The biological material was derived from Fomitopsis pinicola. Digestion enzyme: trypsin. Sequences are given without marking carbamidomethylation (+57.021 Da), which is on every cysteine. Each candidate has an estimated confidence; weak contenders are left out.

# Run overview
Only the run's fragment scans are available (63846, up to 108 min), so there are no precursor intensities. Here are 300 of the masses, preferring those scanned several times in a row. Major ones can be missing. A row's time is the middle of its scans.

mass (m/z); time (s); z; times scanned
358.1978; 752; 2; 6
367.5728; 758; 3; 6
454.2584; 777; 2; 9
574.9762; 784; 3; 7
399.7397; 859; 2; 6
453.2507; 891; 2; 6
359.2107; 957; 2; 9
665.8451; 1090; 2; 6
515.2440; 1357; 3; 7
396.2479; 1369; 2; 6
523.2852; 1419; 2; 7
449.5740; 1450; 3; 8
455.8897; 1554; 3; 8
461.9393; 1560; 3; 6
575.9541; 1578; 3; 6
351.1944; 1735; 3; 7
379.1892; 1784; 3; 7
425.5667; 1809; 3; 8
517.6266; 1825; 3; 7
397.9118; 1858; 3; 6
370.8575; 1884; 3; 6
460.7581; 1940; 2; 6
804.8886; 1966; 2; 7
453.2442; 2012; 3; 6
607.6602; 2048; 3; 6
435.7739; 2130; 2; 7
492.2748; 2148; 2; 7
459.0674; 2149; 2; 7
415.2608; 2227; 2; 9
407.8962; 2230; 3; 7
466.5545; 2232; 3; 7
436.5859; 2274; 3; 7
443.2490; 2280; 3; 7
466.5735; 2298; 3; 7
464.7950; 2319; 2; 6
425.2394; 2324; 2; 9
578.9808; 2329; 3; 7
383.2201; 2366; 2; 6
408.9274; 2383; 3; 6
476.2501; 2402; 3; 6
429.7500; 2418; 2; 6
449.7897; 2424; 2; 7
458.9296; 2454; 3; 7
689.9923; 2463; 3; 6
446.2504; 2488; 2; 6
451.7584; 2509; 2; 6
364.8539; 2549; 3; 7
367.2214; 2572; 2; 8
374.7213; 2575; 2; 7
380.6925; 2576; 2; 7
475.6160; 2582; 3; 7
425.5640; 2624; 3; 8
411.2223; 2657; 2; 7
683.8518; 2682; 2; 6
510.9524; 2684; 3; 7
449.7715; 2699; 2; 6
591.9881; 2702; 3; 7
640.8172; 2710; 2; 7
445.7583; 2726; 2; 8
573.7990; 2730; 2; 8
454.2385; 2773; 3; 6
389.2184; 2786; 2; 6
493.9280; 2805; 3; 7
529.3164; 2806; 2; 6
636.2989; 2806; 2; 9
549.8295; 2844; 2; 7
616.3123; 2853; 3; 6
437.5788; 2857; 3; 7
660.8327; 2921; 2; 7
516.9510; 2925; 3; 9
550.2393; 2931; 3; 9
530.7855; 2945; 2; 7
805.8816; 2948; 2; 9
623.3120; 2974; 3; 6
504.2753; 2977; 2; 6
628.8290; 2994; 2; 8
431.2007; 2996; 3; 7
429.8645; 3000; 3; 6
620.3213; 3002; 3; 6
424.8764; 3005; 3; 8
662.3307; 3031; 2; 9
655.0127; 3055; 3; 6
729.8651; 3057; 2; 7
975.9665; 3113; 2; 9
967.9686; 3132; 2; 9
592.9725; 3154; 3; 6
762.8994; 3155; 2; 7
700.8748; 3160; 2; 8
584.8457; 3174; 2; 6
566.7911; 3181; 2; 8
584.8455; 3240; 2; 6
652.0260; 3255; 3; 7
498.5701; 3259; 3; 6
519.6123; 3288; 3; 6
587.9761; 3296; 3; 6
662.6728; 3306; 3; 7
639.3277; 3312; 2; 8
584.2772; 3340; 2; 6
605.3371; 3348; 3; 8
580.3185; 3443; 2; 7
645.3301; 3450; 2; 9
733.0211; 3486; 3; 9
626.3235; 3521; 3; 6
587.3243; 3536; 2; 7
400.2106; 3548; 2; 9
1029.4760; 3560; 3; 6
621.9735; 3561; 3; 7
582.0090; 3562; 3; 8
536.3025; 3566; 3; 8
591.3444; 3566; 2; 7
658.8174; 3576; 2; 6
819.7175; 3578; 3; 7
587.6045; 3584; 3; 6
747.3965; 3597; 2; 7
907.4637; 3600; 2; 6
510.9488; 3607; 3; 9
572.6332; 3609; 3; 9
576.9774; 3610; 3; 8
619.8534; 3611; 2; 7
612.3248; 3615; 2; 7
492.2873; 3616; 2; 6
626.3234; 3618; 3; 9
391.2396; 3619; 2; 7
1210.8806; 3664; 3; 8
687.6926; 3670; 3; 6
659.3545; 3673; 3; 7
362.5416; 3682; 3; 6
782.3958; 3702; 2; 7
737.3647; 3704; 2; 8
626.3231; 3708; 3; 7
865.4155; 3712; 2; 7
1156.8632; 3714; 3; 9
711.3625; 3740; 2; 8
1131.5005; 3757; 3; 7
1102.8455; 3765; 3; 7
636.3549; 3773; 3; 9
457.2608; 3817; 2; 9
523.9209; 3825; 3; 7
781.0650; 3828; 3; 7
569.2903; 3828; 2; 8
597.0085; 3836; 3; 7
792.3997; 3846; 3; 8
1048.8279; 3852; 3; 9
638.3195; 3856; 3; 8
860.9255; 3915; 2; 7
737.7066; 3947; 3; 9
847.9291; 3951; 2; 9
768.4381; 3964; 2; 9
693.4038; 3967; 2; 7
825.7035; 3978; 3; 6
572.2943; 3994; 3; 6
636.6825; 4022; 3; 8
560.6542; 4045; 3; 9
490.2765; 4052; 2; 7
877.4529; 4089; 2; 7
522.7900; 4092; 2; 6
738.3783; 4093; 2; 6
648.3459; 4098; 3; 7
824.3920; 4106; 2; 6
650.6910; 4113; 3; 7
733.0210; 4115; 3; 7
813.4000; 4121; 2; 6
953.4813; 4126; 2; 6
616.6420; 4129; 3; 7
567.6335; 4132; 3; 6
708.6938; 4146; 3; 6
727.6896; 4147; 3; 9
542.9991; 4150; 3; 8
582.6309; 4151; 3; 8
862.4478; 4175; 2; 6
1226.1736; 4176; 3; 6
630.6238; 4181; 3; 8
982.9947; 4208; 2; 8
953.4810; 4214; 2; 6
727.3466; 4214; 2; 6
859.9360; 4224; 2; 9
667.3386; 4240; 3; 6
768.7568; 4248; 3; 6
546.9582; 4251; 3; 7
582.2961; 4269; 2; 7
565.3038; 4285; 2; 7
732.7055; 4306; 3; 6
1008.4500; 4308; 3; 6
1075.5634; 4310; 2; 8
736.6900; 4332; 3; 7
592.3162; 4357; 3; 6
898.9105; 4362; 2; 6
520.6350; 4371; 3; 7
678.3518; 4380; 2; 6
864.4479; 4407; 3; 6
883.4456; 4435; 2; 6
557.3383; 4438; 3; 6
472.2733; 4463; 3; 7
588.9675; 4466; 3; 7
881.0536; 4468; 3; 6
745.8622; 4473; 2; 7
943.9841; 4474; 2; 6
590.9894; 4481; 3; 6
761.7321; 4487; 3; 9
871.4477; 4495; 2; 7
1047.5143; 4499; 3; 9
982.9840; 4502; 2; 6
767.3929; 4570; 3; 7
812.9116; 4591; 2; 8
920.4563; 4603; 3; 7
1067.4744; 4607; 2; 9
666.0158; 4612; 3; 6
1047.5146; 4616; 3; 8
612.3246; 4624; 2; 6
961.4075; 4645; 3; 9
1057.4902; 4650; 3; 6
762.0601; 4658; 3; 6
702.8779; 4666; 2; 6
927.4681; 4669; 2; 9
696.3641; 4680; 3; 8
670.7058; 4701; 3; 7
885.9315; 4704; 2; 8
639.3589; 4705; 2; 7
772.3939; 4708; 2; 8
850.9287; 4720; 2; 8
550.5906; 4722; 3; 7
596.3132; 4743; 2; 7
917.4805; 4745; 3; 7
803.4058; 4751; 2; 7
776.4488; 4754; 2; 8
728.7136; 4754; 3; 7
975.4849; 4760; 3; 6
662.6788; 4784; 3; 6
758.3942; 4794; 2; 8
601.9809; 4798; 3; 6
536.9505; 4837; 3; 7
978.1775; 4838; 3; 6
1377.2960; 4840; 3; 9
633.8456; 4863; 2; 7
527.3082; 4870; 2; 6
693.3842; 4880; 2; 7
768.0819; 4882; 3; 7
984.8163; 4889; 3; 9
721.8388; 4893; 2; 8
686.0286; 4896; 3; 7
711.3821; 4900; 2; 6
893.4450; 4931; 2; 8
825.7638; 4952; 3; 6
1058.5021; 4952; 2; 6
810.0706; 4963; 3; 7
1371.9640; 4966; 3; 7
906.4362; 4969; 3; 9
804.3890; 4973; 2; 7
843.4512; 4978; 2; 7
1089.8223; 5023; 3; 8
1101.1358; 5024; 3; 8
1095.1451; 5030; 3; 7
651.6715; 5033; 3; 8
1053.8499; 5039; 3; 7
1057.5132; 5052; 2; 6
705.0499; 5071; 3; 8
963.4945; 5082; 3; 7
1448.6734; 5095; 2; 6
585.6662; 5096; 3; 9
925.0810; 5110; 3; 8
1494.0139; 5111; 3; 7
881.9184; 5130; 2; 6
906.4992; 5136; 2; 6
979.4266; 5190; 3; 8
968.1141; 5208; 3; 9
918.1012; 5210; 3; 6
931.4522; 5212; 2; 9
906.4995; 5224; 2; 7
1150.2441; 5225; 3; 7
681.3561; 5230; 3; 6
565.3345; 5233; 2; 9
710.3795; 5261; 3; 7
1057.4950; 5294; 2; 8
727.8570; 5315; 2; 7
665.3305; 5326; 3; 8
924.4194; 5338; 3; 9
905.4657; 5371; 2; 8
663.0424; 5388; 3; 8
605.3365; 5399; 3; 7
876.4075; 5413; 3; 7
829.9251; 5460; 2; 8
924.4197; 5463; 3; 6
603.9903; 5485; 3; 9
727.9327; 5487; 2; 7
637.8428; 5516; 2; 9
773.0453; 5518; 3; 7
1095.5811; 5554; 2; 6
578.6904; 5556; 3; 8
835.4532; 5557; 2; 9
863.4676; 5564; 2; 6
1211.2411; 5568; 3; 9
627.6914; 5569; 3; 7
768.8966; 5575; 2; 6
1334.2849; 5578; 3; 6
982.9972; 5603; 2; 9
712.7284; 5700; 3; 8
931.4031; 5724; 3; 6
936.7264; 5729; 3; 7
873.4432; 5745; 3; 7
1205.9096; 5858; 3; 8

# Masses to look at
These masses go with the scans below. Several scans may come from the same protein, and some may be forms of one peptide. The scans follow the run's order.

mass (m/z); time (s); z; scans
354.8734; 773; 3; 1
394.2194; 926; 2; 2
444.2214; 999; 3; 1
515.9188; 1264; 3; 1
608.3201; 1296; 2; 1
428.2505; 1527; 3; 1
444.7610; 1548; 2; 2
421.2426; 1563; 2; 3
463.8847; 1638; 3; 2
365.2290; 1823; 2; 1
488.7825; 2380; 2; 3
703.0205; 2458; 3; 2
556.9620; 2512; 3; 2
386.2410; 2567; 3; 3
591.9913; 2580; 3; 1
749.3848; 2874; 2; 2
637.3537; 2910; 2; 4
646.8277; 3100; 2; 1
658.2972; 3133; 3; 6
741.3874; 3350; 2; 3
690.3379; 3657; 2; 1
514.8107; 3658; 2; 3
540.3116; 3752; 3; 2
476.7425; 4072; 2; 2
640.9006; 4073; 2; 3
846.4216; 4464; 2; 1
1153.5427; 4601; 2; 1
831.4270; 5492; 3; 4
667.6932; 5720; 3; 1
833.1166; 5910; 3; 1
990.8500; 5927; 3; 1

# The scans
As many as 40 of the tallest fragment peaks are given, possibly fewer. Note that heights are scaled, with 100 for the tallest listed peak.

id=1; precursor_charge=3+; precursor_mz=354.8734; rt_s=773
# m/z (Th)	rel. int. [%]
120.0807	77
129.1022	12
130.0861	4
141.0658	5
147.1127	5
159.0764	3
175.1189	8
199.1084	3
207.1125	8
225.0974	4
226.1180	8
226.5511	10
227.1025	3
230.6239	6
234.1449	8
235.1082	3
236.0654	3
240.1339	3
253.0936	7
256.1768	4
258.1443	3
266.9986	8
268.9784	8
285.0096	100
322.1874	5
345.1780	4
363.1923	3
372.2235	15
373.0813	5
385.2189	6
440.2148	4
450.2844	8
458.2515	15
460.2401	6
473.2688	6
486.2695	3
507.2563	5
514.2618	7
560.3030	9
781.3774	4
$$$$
Identified fragments:
mz,ion
175.1189,y1 +R
322.1874,y2 +F
226.1180,y3++ +E
385.2189,b3 +EVR
120.0807,imm F
Potential peptides:
1) EVRVKEFR | very low

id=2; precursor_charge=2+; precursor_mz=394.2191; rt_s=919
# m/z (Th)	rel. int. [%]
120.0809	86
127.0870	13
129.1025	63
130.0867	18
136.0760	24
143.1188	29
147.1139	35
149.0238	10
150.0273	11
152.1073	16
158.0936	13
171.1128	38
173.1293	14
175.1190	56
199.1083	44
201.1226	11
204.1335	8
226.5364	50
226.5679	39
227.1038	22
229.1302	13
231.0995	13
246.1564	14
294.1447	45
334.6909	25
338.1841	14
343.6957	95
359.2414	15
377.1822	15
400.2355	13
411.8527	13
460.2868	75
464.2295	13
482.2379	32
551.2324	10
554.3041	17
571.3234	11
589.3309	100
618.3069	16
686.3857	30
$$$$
Identified fragments:
mz,ion
175.1190,y1 +R
246.1564,y2 +A
359.2414,y3 +L
460.2868,y4 +T
589.3309,y5 +E
686.3857,y6 +P
343.6957,y6++
199.1083,b2 +TP
158.0936,y1-NH3
229.1302,y2-NH3
571.3234,y5-H2O
334.6909,y6-H2O++
171.1128,a2
227.1038,internal-PE
231.0995,internal-ET
Potential peptides:
1) TPETLAR | very high

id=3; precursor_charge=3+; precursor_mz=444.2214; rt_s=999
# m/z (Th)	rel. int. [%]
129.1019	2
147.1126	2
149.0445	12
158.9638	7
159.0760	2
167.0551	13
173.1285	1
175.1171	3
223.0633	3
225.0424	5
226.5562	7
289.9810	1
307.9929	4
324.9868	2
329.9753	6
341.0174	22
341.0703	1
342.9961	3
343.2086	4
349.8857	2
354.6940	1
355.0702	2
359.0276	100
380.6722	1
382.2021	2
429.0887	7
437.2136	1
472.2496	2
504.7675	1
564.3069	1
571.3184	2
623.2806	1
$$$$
Identified fragments:
mz,ion
175.1171,y1 +R
343.2086,y3 +PA
472.2496,y4 +E
571.3184,y5 +V
354.6940,y6++ +H
382.2021,y10+++
623.2806,b6
380.6722,b7++ +H
159.0760,a2
Potential peptides:
1) DAHGLEHVEPAR | high

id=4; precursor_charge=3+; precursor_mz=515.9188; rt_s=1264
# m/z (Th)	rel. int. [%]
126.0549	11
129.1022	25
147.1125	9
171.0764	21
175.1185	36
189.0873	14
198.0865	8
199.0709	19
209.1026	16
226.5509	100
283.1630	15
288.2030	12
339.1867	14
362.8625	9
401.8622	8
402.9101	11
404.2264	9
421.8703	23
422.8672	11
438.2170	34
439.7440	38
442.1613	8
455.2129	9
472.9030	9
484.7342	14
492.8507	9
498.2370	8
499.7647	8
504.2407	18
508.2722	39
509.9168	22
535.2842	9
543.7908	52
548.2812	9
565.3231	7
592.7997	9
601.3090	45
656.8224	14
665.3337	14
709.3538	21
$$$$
Identified fragments:
mz,ion
175.1185,y1 +R
565.3231,y4 +SFR
283.1630,y4++
404.2264,y6++ +IE
439.7440,y7++ +A
508.2722,y8++ +H
543.7908,y9++ +A
601.3090,y10++ +D
665.3337,y11++ +Q
472.9030,y12+++ +S
499.7647,y8-NH3++
535.2842,y9-NH3++
656.8224,y11-NH3++
199.0709,b2-H2O
189.0873,a2
509.9168,precursor-H2O+++
209.1026,internal-AH
Potential peptides:
1) ESQDAHAIESFRR | very high

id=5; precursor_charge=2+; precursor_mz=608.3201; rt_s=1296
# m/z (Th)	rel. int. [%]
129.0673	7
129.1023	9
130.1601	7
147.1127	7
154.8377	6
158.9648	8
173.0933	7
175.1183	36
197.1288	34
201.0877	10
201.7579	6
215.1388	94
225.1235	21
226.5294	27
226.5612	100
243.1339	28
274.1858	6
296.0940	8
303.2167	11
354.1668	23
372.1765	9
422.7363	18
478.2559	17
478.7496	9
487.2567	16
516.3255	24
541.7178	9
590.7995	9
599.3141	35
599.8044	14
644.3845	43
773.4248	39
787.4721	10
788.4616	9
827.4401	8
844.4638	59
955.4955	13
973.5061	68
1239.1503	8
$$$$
Identified fragments:
mz,ion
175.1183,y1 +R
773.4248,y6
844.4638,y7 +A
422.7363,y7++
973.5061,y8 +E
487.2567,y8++
243.1339,b2 +LE
372.1765,b3 +E
827.4401,y7-NH3
955.4955,y8-H2O
478.2559,y8-H2O++
225.1235,b2-H2O
354.1668,b3-H2O
215.1388,a2
599.3141,precursor-H2O++
599.8044,precursor-NH3++
173.0933,internal-EA-CO
201.0877,internal-EA
Potential peptides:
1) LEEALERAER | high

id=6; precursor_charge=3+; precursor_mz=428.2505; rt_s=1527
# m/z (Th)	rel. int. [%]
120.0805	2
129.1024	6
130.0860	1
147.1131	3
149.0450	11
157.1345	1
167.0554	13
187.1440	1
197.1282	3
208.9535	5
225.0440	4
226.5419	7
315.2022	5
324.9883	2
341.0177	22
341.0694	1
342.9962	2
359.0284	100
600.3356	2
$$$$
Identified fragments:
mz,ion
147.1131,y1 +K
315.2022,y3 +PA
600.3356,y6 +GID
129.1024,y1-H2O
130.0860,y1-NH3
157.1345,a2
Potential peptides:
1) IAEKQLGIDPAK | high

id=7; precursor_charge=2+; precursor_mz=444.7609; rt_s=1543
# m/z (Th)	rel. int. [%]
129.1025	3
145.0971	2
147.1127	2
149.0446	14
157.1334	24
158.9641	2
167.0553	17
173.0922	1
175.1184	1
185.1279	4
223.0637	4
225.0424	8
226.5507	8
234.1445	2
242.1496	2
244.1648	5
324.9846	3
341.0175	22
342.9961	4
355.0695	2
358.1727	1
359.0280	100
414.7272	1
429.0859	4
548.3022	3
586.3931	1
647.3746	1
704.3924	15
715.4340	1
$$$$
Identified fragments:
mz,ion
147.1127,y1 +K
234.1445,y2 +S
548.3022,y5 +SNL
647.3746,y6 +V
704.3924,y7 +G
185.1279,b2 +AI
242.1496,b3 +G
129.1025,y1-H2O
157.1334,a2
358.1727,internal-GVSN
Potential peptides:
1) AIGVSNLSK | very high

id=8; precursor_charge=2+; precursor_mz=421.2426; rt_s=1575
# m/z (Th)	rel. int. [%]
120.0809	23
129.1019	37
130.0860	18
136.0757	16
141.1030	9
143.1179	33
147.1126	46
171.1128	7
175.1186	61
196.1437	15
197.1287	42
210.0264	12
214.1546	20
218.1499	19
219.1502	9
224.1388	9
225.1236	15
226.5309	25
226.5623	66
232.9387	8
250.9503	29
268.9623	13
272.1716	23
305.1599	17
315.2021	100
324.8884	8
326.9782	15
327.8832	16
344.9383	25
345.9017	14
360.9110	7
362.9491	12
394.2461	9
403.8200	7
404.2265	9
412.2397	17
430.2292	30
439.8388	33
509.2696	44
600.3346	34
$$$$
Against scan 6, the neutral mass is about 441.26 Da lighter. The peaks in common include scan 6's y1, y3 and y6.
Identified fragments:
mz,ion
147.1126,y1 +K
218.1499,y2 +A
315.2021,y3 +P
430.2292,y4 +D
600.3346,y6 +GI
129.1019,y1-H2O
130.0860,y1-NH3
224.1388,b2-H2O
225.1236,b2-NH3
394.2461,b4-H2O
509.2696,b5-H2O
214.1546,a2
412.2397,precursor-H2O++
Potential peptides:
1) QLGIDPAK | very high

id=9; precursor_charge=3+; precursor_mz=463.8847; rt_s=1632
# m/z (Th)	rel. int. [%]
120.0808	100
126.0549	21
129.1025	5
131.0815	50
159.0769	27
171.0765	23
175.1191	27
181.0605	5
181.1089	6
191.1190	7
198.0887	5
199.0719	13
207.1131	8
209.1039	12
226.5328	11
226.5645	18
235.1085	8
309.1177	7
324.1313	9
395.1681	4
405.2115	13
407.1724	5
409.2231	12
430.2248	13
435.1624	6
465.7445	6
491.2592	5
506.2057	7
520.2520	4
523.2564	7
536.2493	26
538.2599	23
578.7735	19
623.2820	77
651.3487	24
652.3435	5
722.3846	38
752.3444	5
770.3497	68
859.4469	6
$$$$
Compared with scan 4, the neutral mass is about 156.10 Da lighter. The peaks in common include scan 4's y1. Moved by the same mass, divided by the ion's charge: that scan's y4 to 409.2231 (y3 here), y8++ to 430.2248 (y7++ here), y9++ to 465.7445 (y8++ here), y10++ to 523.2564 (y9++ here).
Identified fragments:
mz,ion
175.1191,y1 +R
409.2231,y3 +SF
538.2599,y4 +E
651.3487,y5 +I
722.3846,y6 +A
859.4469,y7 +H
430.2248,y7++
465.7445,y8++ +A
523.2564,y9++ +D
520.2520,y4-H2O
578.7735,y10-NH3++
199.0719,b2-H2O
324.1313,internal-DAH
395.1681,internal-DAHA
120.0808,imm F
Potential peptides:
1) ESQDAHAIESFR | very high
Probable second peptide in the scan: SAFSMTER (2+, m/z 464.71): b2 159.0769, y3 405.2115, y4 536.2493, y5 623.2820, y6 770.3497

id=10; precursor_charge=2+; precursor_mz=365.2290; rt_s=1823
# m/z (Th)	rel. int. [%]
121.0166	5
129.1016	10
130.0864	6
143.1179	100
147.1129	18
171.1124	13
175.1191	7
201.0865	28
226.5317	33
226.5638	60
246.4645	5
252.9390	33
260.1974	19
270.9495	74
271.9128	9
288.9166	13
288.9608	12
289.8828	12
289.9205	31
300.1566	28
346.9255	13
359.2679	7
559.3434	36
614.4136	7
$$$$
Identified fragments: no ion series assigned
Potential peptides: no reliable match

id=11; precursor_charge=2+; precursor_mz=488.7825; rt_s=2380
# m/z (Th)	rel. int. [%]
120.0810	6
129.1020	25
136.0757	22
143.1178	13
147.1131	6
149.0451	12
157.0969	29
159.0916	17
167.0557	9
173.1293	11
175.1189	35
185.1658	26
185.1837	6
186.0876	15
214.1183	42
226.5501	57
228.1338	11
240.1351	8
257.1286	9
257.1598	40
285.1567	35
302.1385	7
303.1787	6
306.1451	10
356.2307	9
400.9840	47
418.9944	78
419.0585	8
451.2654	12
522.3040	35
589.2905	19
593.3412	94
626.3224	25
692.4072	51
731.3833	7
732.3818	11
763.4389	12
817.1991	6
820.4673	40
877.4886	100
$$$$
Identified fragments:
mz,ion
175.1189,y1 +R
451.2654,y3 +YI
522.3040,y4 +A
593.3412,y5 +A
692.4072,y6 +V
763.4389,y7 +A
820.4673,y8 +G
877.4886,y9 +G
157.0969,b2 +VG
214.1183,b3 +G
285.1567,b4 +A
129.1020,a2
257.1598,a4
186.0876,internal-GGA
228.1338,internal-GAV
306.1451,internal-AAY
136.0757,imm Y
Potential peptides:
1) VGGAVAAYIR | very high

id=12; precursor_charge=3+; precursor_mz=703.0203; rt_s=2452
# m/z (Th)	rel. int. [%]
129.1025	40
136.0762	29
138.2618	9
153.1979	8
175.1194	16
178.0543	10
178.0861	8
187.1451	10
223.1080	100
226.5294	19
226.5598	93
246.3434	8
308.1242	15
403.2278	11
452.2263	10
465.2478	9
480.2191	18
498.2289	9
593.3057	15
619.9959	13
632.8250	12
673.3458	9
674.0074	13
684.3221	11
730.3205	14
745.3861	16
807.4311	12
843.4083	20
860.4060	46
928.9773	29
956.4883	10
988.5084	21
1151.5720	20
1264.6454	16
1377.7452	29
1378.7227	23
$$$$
Identified fragments:
mz,ion
175.1194,y1 +R
403.2278,y3 +VE
745.3861,y6 +ENV
860.4060,y7 +D
988.5084,y8 +K
1151.5720,y9 +Y
1264.6454,y10 +L
632.8250,y10++
1377.7452,y11 +I
807.4311,y13++ +HV
928.9773,y16++ +GAD
674.0074,y17+++ +Y
308.1242,b3 +SYG
730.3205,b7
843.4083,b8 +I
956.4883,b9 +L
223.1080,a2
465.2478,internal-DHVI
136.0762,imm Y
Potential peptides:
1) SYGADHVILYKDENVVER | very high

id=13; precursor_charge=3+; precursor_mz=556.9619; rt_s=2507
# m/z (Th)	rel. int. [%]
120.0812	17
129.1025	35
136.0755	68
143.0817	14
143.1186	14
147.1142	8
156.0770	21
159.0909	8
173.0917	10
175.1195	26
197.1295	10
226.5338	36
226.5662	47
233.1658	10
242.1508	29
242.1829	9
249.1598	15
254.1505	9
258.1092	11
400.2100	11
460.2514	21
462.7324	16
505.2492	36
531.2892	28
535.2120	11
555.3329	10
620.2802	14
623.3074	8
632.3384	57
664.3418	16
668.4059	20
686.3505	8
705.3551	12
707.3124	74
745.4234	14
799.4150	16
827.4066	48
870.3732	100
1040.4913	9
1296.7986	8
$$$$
Identified fragments:
mz,ion
175.1195,y1 +R
460.2514,y4 +EGV
531.2892,y5 +A
632.3384,y6 +T
745.4234,y7 +L
664.3418,b6
827.4066,b7 +Y
462.7324,b8++ +P
799.4150,a7
258.1092,internal-AEG
136.0755,imm Y
Potential peptides:
1) VQIHGEYPLTAEGVR | very high
Probable second peptide in the scan: AGIYSDSGWR (2+, m/z 556.26): b3 242.1508, y4 505.2492, y5 620.2802, y6 707.3124, y7 870.3732

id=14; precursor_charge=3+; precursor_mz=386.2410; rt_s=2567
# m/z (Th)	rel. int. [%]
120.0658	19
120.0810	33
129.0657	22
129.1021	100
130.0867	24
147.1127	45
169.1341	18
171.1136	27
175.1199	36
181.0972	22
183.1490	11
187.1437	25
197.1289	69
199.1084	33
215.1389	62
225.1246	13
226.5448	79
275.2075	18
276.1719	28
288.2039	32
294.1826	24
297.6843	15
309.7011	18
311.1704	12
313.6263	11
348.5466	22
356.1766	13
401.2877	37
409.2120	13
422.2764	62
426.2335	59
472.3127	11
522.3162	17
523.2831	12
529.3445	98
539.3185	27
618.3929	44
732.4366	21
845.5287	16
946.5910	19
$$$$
Identified fragments:
mz,ion
147.1127,y1 +K
275.2075,y2 +K
422.2764,y3 +F
618.3929,y5 +PV
309.7011,y5++
732.4366,y6 +N
845.5287,y7 +L
522.3162,y9++ +PT
348.5466,y9+++
539.3185,b5
129.1021,y1-H2O
130.0867,y1-NH3
294.1826,b3-H2O
183.1490,a2
311.1704,internal-NPV
426.2335,internal-PTLN
523.2831,internal-PTLNP
120.0810,imm F
Potential peptides:
1) IPTLNPVFKK | very high

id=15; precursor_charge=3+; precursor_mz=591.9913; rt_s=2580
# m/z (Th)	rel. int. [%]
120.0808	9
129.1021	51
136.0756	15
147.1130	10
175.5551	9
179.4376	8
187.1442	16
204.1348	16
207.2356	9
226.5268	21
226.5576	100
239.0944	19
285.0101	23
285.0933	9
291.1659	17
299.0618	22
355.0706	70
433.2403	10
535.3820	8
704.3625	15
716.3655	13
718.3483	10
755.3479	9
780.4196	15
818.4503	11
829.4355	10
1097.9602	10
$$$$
Identified fragments:
mz,ion
147.1130,y1 +K
204.1348,y2 +G
291.1659,y3 +S
433.2403,y5 +AA
704.3625,y8 +DGV
716.3655,y14++
780.4196,y15++ +K
829.4355,b7
129.1021,y1-H2O
187.1442,a2
Potential peptides:
1) LTKEDIEKLDGVAASGK | very high

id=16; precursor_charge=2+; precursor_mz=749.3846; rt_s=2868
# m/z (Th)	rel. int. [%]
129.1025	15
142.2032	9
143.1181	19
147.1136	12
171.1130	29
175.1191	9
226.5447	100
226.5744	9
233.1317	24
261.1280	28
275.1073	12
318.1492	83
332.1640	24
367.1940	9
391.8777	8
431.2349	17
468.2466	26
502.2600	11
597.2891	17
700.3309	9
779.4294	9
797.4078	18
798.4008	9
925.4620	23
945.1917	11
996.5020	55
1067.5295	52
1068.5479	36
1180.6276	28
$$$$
Identified fragments:
mz,ion
147.1136,y1 +K
367.1940,y3 +GY
468.2466,y4 +T
597.2891,y5 +E
797.4078,y7 +SI
925.4620,y8 +Q
996.5020,y9 +A
1067.5295,y10 +A
1180.6276,y11 +L
171.1130,b2 +AV
318.1492,b3 +M(ox)
431.2349,b4 +L
129.1025,y1-H2O
143.1181,a2
233.1317,internal-M(ox)L-CO
261.1280,internal-M(ox)L
332.1640,internal-M(ox)LA
Potential peptides:
1) AVM(ox)LAAQSIETGYK | very high

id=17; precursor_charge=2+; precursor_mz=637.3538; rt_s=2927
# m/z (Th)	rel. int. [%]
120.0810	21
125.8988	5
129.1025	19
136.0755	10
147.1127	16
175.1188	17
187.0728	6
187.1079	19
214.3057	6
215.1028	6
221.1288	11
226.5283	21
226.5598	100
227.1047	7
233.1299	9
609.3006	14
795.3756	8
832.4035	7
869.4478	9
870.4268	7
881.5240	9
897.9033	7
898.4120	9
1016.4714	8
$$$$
Identified fragments: no ion series assigned
Potential peptides: no confident match

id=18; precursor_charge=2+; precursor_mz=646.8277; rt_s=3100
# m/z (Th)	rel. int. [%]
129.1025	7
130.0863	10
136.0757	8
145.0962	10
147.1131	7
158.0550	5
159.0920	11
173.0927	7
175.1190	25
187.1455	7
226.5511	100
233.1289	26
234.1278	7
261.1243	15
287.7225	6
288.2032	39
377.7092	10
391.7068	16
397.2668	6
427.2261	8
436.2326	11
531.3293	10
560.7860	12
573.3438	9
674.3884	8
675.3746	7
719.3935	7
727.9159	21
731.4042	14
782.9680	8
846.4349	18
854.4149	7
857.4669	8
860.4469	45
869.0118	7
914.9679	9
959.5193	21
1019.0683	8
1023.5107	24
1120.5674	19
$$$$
Identified fragments:
mz,ion
175.1190,y1 +R
288.2032,y2 +L
674.3884,y6
860.4469,y8 +GE
1023.5107,y9 +Y
1120.5674,y10 +P
560.7860,y10++
173.0927,b2 +AT
145.0962,a2
136.0757,imm Y
Potential peptides:
1) ATPYGETLGDLR | very high

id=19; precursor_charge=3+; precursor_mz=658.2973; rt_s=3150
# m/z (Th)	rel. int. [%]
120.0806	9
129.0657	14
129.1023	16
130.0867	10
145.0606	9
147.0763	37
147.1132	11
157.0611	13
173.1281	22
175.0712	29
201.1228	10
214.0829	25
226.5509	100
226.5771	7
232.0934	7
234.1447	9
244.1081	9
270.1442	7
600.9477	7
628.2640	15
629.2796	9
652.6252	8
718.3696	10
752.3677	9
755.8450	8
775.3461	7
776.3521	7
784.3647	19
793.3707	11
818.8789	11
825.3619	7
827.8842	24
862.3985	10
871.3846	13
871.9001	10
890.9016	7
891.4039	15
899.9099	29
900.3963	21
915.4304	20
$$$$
Identified fragments: no ion series assigned
Potential peptides: not identified

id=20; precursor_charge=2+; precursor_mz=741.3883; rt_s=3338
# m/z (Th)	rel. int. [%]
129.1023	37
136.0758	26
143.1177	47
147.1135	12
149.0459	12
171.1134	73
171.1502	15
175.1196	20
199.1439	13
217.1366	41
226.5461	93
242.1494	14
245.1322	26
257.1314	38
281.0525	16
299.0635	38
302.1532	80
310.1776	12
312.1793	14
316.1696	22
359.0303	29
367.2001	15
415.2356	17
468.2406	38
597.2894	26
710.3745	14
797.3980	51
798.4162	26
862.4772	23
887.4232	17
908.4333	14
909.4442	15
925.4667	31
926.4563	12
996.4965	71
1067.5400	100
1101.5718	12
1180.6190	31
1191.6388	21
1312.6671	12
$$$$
Compared with scan 16, this peptide measures about 15.99 Da lighter. Recurring here: that scan's y3, y4, y5, y7, y8, y9, y10 and y11. Moved by the same mass: scan 16's b3 to 302.1532, b4 to 415.2356.
Identified fragments:
mz,ion
147.1135,y1 +K
310.1776,y2 +Y
367.2001,y3 +G
468.2406,y4 +T
597.2894,y5 +E
710.3745,y6 +I
797.3980,y7 +S
925.4667,y8 +Q
996.4965,y9 +A
1067.5400,y10 +A
1180.6190,y11 +L
171.1134,b2 +AV
302.1532,b3 +M
415.2356,b4 +L
129.1023,y1-H2O
908.4333,y8-NH3
143.1177,a2
217.1366,internal-ML-CO
245.1322,internal-ML
316.1696,internal-MLA
136.0758,imm Y
909.4442,y8-NH3 M+1
Potential peptides:
1) AVMLAAQSIETGYK | very high

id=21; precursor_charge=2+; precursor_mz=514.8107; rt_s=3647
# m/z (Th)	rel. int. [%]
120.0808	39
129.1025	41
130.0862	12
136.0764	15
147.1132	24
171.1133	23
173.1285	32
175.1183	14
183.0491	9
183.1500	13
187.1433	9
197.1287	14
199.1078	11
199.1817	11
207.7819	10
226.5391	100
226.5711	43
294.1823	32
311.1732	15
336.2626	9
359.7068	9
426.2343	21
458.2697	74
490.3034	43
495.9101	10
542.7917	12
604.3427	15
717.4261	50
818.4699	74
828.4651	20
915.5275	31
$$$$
Relative to scan 14, this peptide measures about 128.09 Da lighter. Recurring here: that scan's y1. Moved by the same mass, divided by the ion's charge: scan 14's y3 to 294.1823 (y2 here), y5 to 490.3034 (y4 here), y6 to 604.3427 (y5 here), y7 to 717.4261 (y6 here), y9++ to 458.2697 (y8++ here).
Identified fragments:
mz,ion
147.1132,y1 +K
294.1823,y2 +F
490.3034,y4 +PV
604.3427,y5 +N
717.4261,y6 +L
818.4699,y7 +T
915.5275,y8 +P
458.2697,y8++
129.1025,y1-H2O
130.0862,y1-NH3
183.1500,a2
171.1133,internal-PT-CO
197.1287,internal-PV
199.1078,internal-PT
311.1732,internal-NPV
426.2343,internal-PTLN
120.0808,imm F
Potential peptides:
1) IPTLNPVFK | very high

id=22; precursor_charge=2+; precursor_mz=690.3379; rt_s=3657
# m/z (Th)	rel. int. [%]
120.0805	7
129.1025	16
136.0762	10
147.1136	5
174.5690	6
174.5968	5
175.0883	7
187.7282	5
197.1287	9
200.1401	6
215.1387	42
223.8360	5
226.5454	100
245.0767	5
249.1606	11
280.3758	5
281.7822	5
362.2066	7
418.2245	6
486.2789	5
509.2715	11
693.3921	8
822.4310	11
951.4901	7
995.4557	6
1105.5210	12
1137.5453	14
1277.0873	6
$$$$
Identified fragments: no ion series assigned
Potential peptides: none found

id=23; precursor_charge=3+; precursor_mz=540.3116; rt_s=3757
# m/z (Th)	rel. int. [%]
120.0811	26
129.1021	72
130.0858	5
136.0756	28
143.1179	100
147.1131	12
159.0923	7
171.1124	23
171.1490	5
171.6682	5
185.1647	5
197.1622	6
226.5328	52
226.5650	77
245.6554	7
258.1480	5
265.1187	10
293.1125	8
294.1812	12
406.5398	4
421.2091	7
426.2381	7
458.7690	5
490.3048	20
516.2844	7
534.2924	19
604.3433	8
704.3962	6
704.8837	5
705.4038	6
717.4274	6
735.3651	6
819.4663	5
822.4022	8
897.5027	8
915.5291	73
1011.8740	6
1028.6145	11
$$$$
Against scan 21, the neutral mass is about 590.31 Da heavier. The peaks in common include scan 21's y1, y2, y4, y5, y6 and y8.
Identified fragments:
mz,ion
147.1131,y1 +K
294.1812,y2 +F
490.3048,y4 +PV
245.6554,y4++
604.3433,y5 +N
717.4274,y6 +L
915.5291,y8 +PT
1028.6145,y9 +I
171.1124,b2 +AV
704.3962,b6
129.1021,y1-H2O
130.0858,y1-NH3
143.1179,a2
265.1187,internal-YE-CO
293.1125,internal-YE
421.2091,internal-YEK
426.2381,internal-PTLN
534.2924,internal-YEKI
120.0811,imm F
136.0756,imm Y
Potential peptides:
1) AVYEKIPTLNPVFK | very high

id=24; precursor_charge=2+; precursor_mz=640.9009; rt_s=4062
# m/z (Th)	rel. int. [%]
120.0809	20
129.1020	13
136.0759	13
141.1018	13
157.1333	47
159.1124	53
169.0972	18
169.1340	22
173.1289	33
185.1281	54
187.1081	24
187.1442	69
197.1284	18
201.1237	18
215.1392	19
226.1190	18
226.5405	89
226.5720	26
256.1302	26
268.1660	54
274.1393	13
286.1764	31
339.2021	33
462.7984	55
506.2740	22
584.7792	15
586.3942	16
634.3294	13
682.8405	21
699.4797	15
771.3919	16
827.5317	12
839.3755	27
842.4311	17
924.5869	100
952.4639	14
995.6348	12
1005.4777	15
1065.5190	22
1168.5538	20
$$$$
Identified fragments:
mz,ion
586.3942,y6
699.4797,y7 +L
827.5317,y8 +Q
924.5869,y9 +P
462.7984,y9++
995.6348,y10 +A
185.1281,b2 +AL
286.1764,b3 +T
129.1020,y1-H2O
268.1660,b3-H2O
339.2021,b4-H2O
157.1333,a2
Potential peptides:
1) ALTAPQLGVVALK | very high
Probable second peptide in the scan: SVSIPAPVYYAHIVCSR (3+, m/z 640.33): b2 187.1081, b3 274.1393, y6 771.3919, y7 842.4311, y9 1168.5538

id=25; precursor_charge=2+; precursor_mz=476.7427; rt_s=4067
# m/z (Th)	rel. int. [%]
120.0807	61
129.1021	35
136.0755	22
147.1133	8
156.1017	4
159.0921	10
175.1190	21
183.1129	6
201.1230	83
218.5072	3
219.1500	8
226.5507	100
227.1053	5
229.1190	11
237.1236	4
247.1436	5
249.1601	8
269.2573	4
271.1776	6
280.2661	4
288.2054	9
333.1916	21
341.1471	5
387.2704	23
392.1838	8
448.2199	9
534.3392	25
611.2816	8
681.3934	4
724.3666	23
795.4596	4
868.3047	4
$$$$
Identified fragments:
mz,ion
147.1133,y1 +K
333.1916,y2 +W
448.2199,y3 +D
611.2816,y4 +Y
724.3666,y5 +L
229.1190,b2 +DI
129.1021,y1-H2O
201.1230,a2
392.1838,internal-LYD
136.0755,imm Y
159.0921,imm W
Potential peptides:
1) DILYDWK | very high

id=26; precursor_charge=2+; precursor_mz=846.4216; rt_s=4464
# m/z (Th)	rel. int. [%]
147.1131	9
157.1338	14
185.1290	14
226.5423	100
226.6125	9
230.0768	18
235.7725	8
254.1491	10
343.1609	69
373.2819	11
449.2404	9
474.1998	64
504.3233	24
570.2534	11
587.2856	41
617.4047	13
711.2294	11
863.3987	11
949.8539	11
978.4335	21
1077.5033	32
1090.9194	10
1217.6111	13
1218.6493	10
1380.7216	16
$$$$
Identified fragments:
mz,ion
147.1131,y1 +K
449.2404,y5
863.3987,y9
978.4335,y10 +D
1077.5033,y11 +V
185.1290,b2 +AL
587.2856,y12-NH3++
254.1491,b3-H2O
157.1338,a2
Potential peptides:
1) ALSETIVDALDDSGSAK | high

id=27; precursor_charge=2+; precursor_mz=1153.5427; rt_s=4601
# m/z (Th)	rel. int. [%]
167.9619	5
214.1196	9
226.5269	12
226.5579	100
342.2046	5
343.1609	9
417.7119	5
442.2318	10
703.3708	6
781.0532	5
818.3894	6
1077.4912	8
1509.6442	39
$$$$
Identified fragments:
mz,ion
703.3708,y7
818.3894,y8 +D
1077.4912,y11 +GSD
1509.6442,y15
214.1196,b2 +NV
343.1609,b3 +E
442.2318,b4 +V
342.2046,internal-EVI
Potential peptides:
1) NVEVIELPGYDGSDDAETVAGR | high

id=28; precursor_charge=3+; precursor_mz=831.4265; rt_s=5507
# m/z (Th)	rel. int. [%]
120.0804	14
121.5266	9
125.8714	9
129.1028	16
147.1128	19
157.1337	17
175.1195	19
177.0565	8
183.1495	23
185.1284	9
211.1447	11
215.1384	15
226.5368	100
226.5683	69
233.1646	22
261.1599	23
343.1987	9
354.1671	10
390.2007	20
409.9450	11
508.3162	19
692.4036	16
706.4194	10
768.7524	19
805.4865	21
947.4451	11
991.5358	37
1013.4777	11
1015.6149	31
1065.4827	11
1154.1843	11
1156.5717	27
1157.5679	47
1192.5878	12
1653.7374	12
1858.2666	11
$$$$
Identified fragments: no ion series assigned
Potential peptides: no peptide assigned

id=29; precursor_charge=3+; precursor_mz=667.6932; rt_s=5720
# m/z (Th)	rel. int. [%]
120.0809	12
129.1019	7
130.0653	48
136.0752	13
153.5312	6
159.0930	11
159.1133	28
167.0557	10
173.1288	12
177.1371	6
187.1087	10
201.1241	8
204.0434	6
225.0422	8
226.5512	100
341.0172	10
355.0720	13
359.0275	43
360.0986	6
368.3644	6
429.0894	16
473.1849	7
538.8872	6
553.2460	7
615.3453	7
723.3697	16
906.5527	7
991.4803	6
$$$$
Identified fragments:
mz,ion
906.5527,y8
615.3453,y11++ +VSH
187.1087,b2 +SV
159.1133,a2
120.0809,imm F
Potential peptides:
1) SVDDEIIVSHSVITALFR | low

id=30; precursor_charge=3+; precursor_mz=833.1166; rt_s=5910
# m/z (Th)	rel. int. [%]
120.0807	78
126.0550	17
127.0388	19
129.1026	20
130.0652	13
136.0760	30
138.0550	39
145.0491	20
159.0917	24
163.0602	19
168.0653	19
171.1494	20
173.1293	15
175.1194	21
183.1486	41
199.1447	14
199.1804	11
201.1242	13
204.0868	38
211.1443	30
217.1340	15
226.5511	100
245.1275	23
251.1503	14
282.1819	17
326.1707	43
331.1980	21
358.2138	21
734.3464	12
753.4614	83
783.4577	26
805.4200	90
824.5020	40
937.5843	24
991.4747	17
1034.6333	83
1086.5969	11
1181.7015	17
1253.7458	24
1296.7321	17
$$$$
Identified fragments:
mz,ion
175.1194,y1 +R
753.4614,y7
824.5020,y8 +A
937.5843,y9 +I
1034.6333,y10 +P
1181.7015,y11 +F
1296.7321,y12 +D
199.1447,b2 +VV
991.4747,b10
171.1494,a2
282.1819,internal-PIA
326.1707,internal-LDP
358.2138,internal-FPI
120.0807,imm F
136.0760,imm Y
Potential peptides:
1) VVSYADAGLDPIDFPIAPTVALPR | high

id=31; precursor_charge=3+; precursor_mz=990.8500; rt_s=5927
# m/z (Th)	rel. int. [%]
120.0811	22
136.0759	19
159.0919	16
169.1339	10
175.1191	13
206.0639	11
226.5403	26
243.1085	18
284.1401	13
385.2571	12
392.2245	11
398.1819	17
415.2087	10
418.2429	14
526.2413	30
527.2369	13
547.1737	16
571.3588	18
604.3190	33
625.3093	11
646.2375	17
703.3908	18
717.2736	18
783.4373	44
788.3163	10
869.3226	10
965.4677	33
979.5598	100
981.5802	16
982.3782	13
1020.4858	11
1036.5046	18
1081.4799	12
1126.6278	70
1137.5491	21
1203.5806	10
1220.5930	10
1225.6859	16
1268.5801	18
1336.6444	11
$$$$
Identified fragments:
mz,ion
175.1191,y1 +R
385.2571,y3 +PL
571.3588,y5 +SV
783.4373,y7 +PD
392.2245,y7++
979.5598,y9 +PV
1126.6278,y10 +F
1225.6859,y11 +V
1020.4858,b10
1220.5930,b12 +SL
526.2413,b6-H2O
1203.5806,b12-NH3
243.1085,internal-NQ
284.1401,internal-PW
398.1819,internal-PWN
625.3093,internal-PWNQV
120.0811,imm F
159.0919,imm W
Potential peptides:
1) GPNGAFTEFVSLPWNQVFPVPDSVPLR | high

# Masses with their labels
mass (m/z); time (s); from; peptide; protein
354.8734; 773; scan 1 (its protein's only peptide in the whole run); EVRVKEFR (only a guess); Uncharacterized protein (A0A165QJP0), if the peptide is right (rests on one peptide)
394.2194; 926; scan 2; TPETLAR; DUF302 domain-containing protein (S8EA96)
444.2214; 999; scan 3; DAHGLEHVEPAR; DUF302 domain-containing protein (S8EA96)
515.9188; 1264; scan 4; ESQDAHAIESFRR; acetyl-CoA C-acetyltransferase (S8DPX5)
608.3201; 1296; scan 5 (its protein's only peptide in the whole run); LEEALERAER; Uncharacterized protein (S8DL49) (rests on one peptide)
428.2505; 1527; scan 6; IAEKQLGIDPAK; acetyl-CoA C-acetyltransferase (S8DPX5)
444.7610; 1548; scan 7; AIGVSNLSK; NADP-dependent oxidoreductase domain-containing protein (S8FVE3)
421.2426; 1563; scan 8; QLGIDPAK; acetyl-CoA C-acetyltransferase (S8DPX5)
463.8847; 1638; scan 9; ESQDAHAIESFR; acetyl-CoA C-acetyltransferase (S8DPX5)
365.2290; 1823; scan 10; unassigned; -
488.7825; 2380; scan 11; VGGAVAAYIR; Probable quinone oxidoreductase (S8DXX7)
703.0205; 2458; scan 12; SYGADHVILYKDENVVER; Probable quinone oxidoreductase (S8DXX7)
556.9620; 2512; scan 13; VQIHGEYPLTAEGVR; Probable quinone oxidoreductase (S8DXX7)
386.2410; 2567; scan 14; IPTLNPVFKK; acetyl-CoA C-acetyltransferase (S8DPX5)
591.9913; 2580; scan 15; LTKEDIEKLDGVAASGK; NADP-dependent oxidoreductase domain-containing protein (S8FVE3)
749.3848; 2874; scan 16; AVM(ox)LAAQSIETGYK; acetyl-CoA C-acetyltransferase (S8DPX5)
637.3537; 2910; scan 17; unassigned; -
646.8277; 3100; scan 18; ATPYGETLGDLR; DUF302 domain-containing protein (S8EA96)
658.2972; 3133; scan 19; unassigned; -
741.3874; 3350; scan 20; AVMLAAQSIETGYK; acetyl-CoA C-acetyltransferase (S8DPX5)
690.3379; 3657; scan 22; unassigned; -
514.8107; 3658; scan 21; IPTLNPVFK; acetyl-CoA C-acetyltransferase (S8DPX5)
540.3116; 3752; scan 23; AVYEKIPTLNPVFK; acetyl-CoA C-acetyltransferase (S8DPX5)
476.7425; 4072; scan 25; DILYDWK; NADP-dependent oxidoreductase domain-containing protein (S8FVE3)
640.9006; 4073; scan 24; ALTAPQLGVVALK; acetyl-CoA C-acetyltransferase (S8DPX5)
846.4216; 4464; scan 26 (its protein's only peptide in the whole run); ALSETIVDALDDSGSAK; Mitochondrial import inner membrane translocase subunit TIM44 (S8ECS0) (rests on one peptide)
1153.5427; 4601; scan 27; NVEVIELPGYDGSDDAETVAGR; DUF302 domain-containing protein (S8EA96)
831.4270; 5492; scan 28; unassigned; -
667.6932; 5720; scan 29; SVDDEIIVSHSVITALFR (only a guess); Regulator of G protein signaling superfamily (A0A165U7C8), if the peptide is right
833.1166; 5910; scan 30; VVSYADAGLDPIDFPIAPTVALPR; acetyl-CoA C-acetyltransferase (S8DPX5)
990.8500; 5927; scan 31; GPNGAFTEFVSLPWNQVFPVPDSVPLR; Probable quinone oxidoreductase (S8DXX7)

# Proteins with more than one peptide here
- Scans 2, 3, 18 and 27: 4 peptides of DUF302 domain-containing protein (FOMPIDRAFT_1036013, S8EA96, Fomitopsis schrenkii). These scans cover residues 283-294, 355-388 and 516-522 of its 702 residues.
- Scans 4, 6, 8, 9, 14, 16, 20, 21, 23, 24 and 30: 10 peptides of acetyl-CoA C-acetyltransferase (FOMPIDRAFT_1025840, S8DPX5, Fomitopsis schrenkii). These scans cover residues 51-63, 122-135, 199-211, 248-262, 300-323 and 350-361 of its 415 residues.
- Scans 7, 15 and 25: 3 peptides of NADP-dependent oxidoreductase domain-containing protein (FOMPIDRAFT_1022984, S8FVE3, Fomitopsis schrenkii). These scans cover residues 130-136, 155-163 and 274-290 of its 313 residues.
- Scans 11, 12, 13 and 31: 4 peptides of Probable quinone oxidoreductase (FOMPIDRAFT_120340, S8DXX7, Fomitopsis schrenkii). These scans cover residues 96-132, 199-216 and 309-323 of its 346 residues.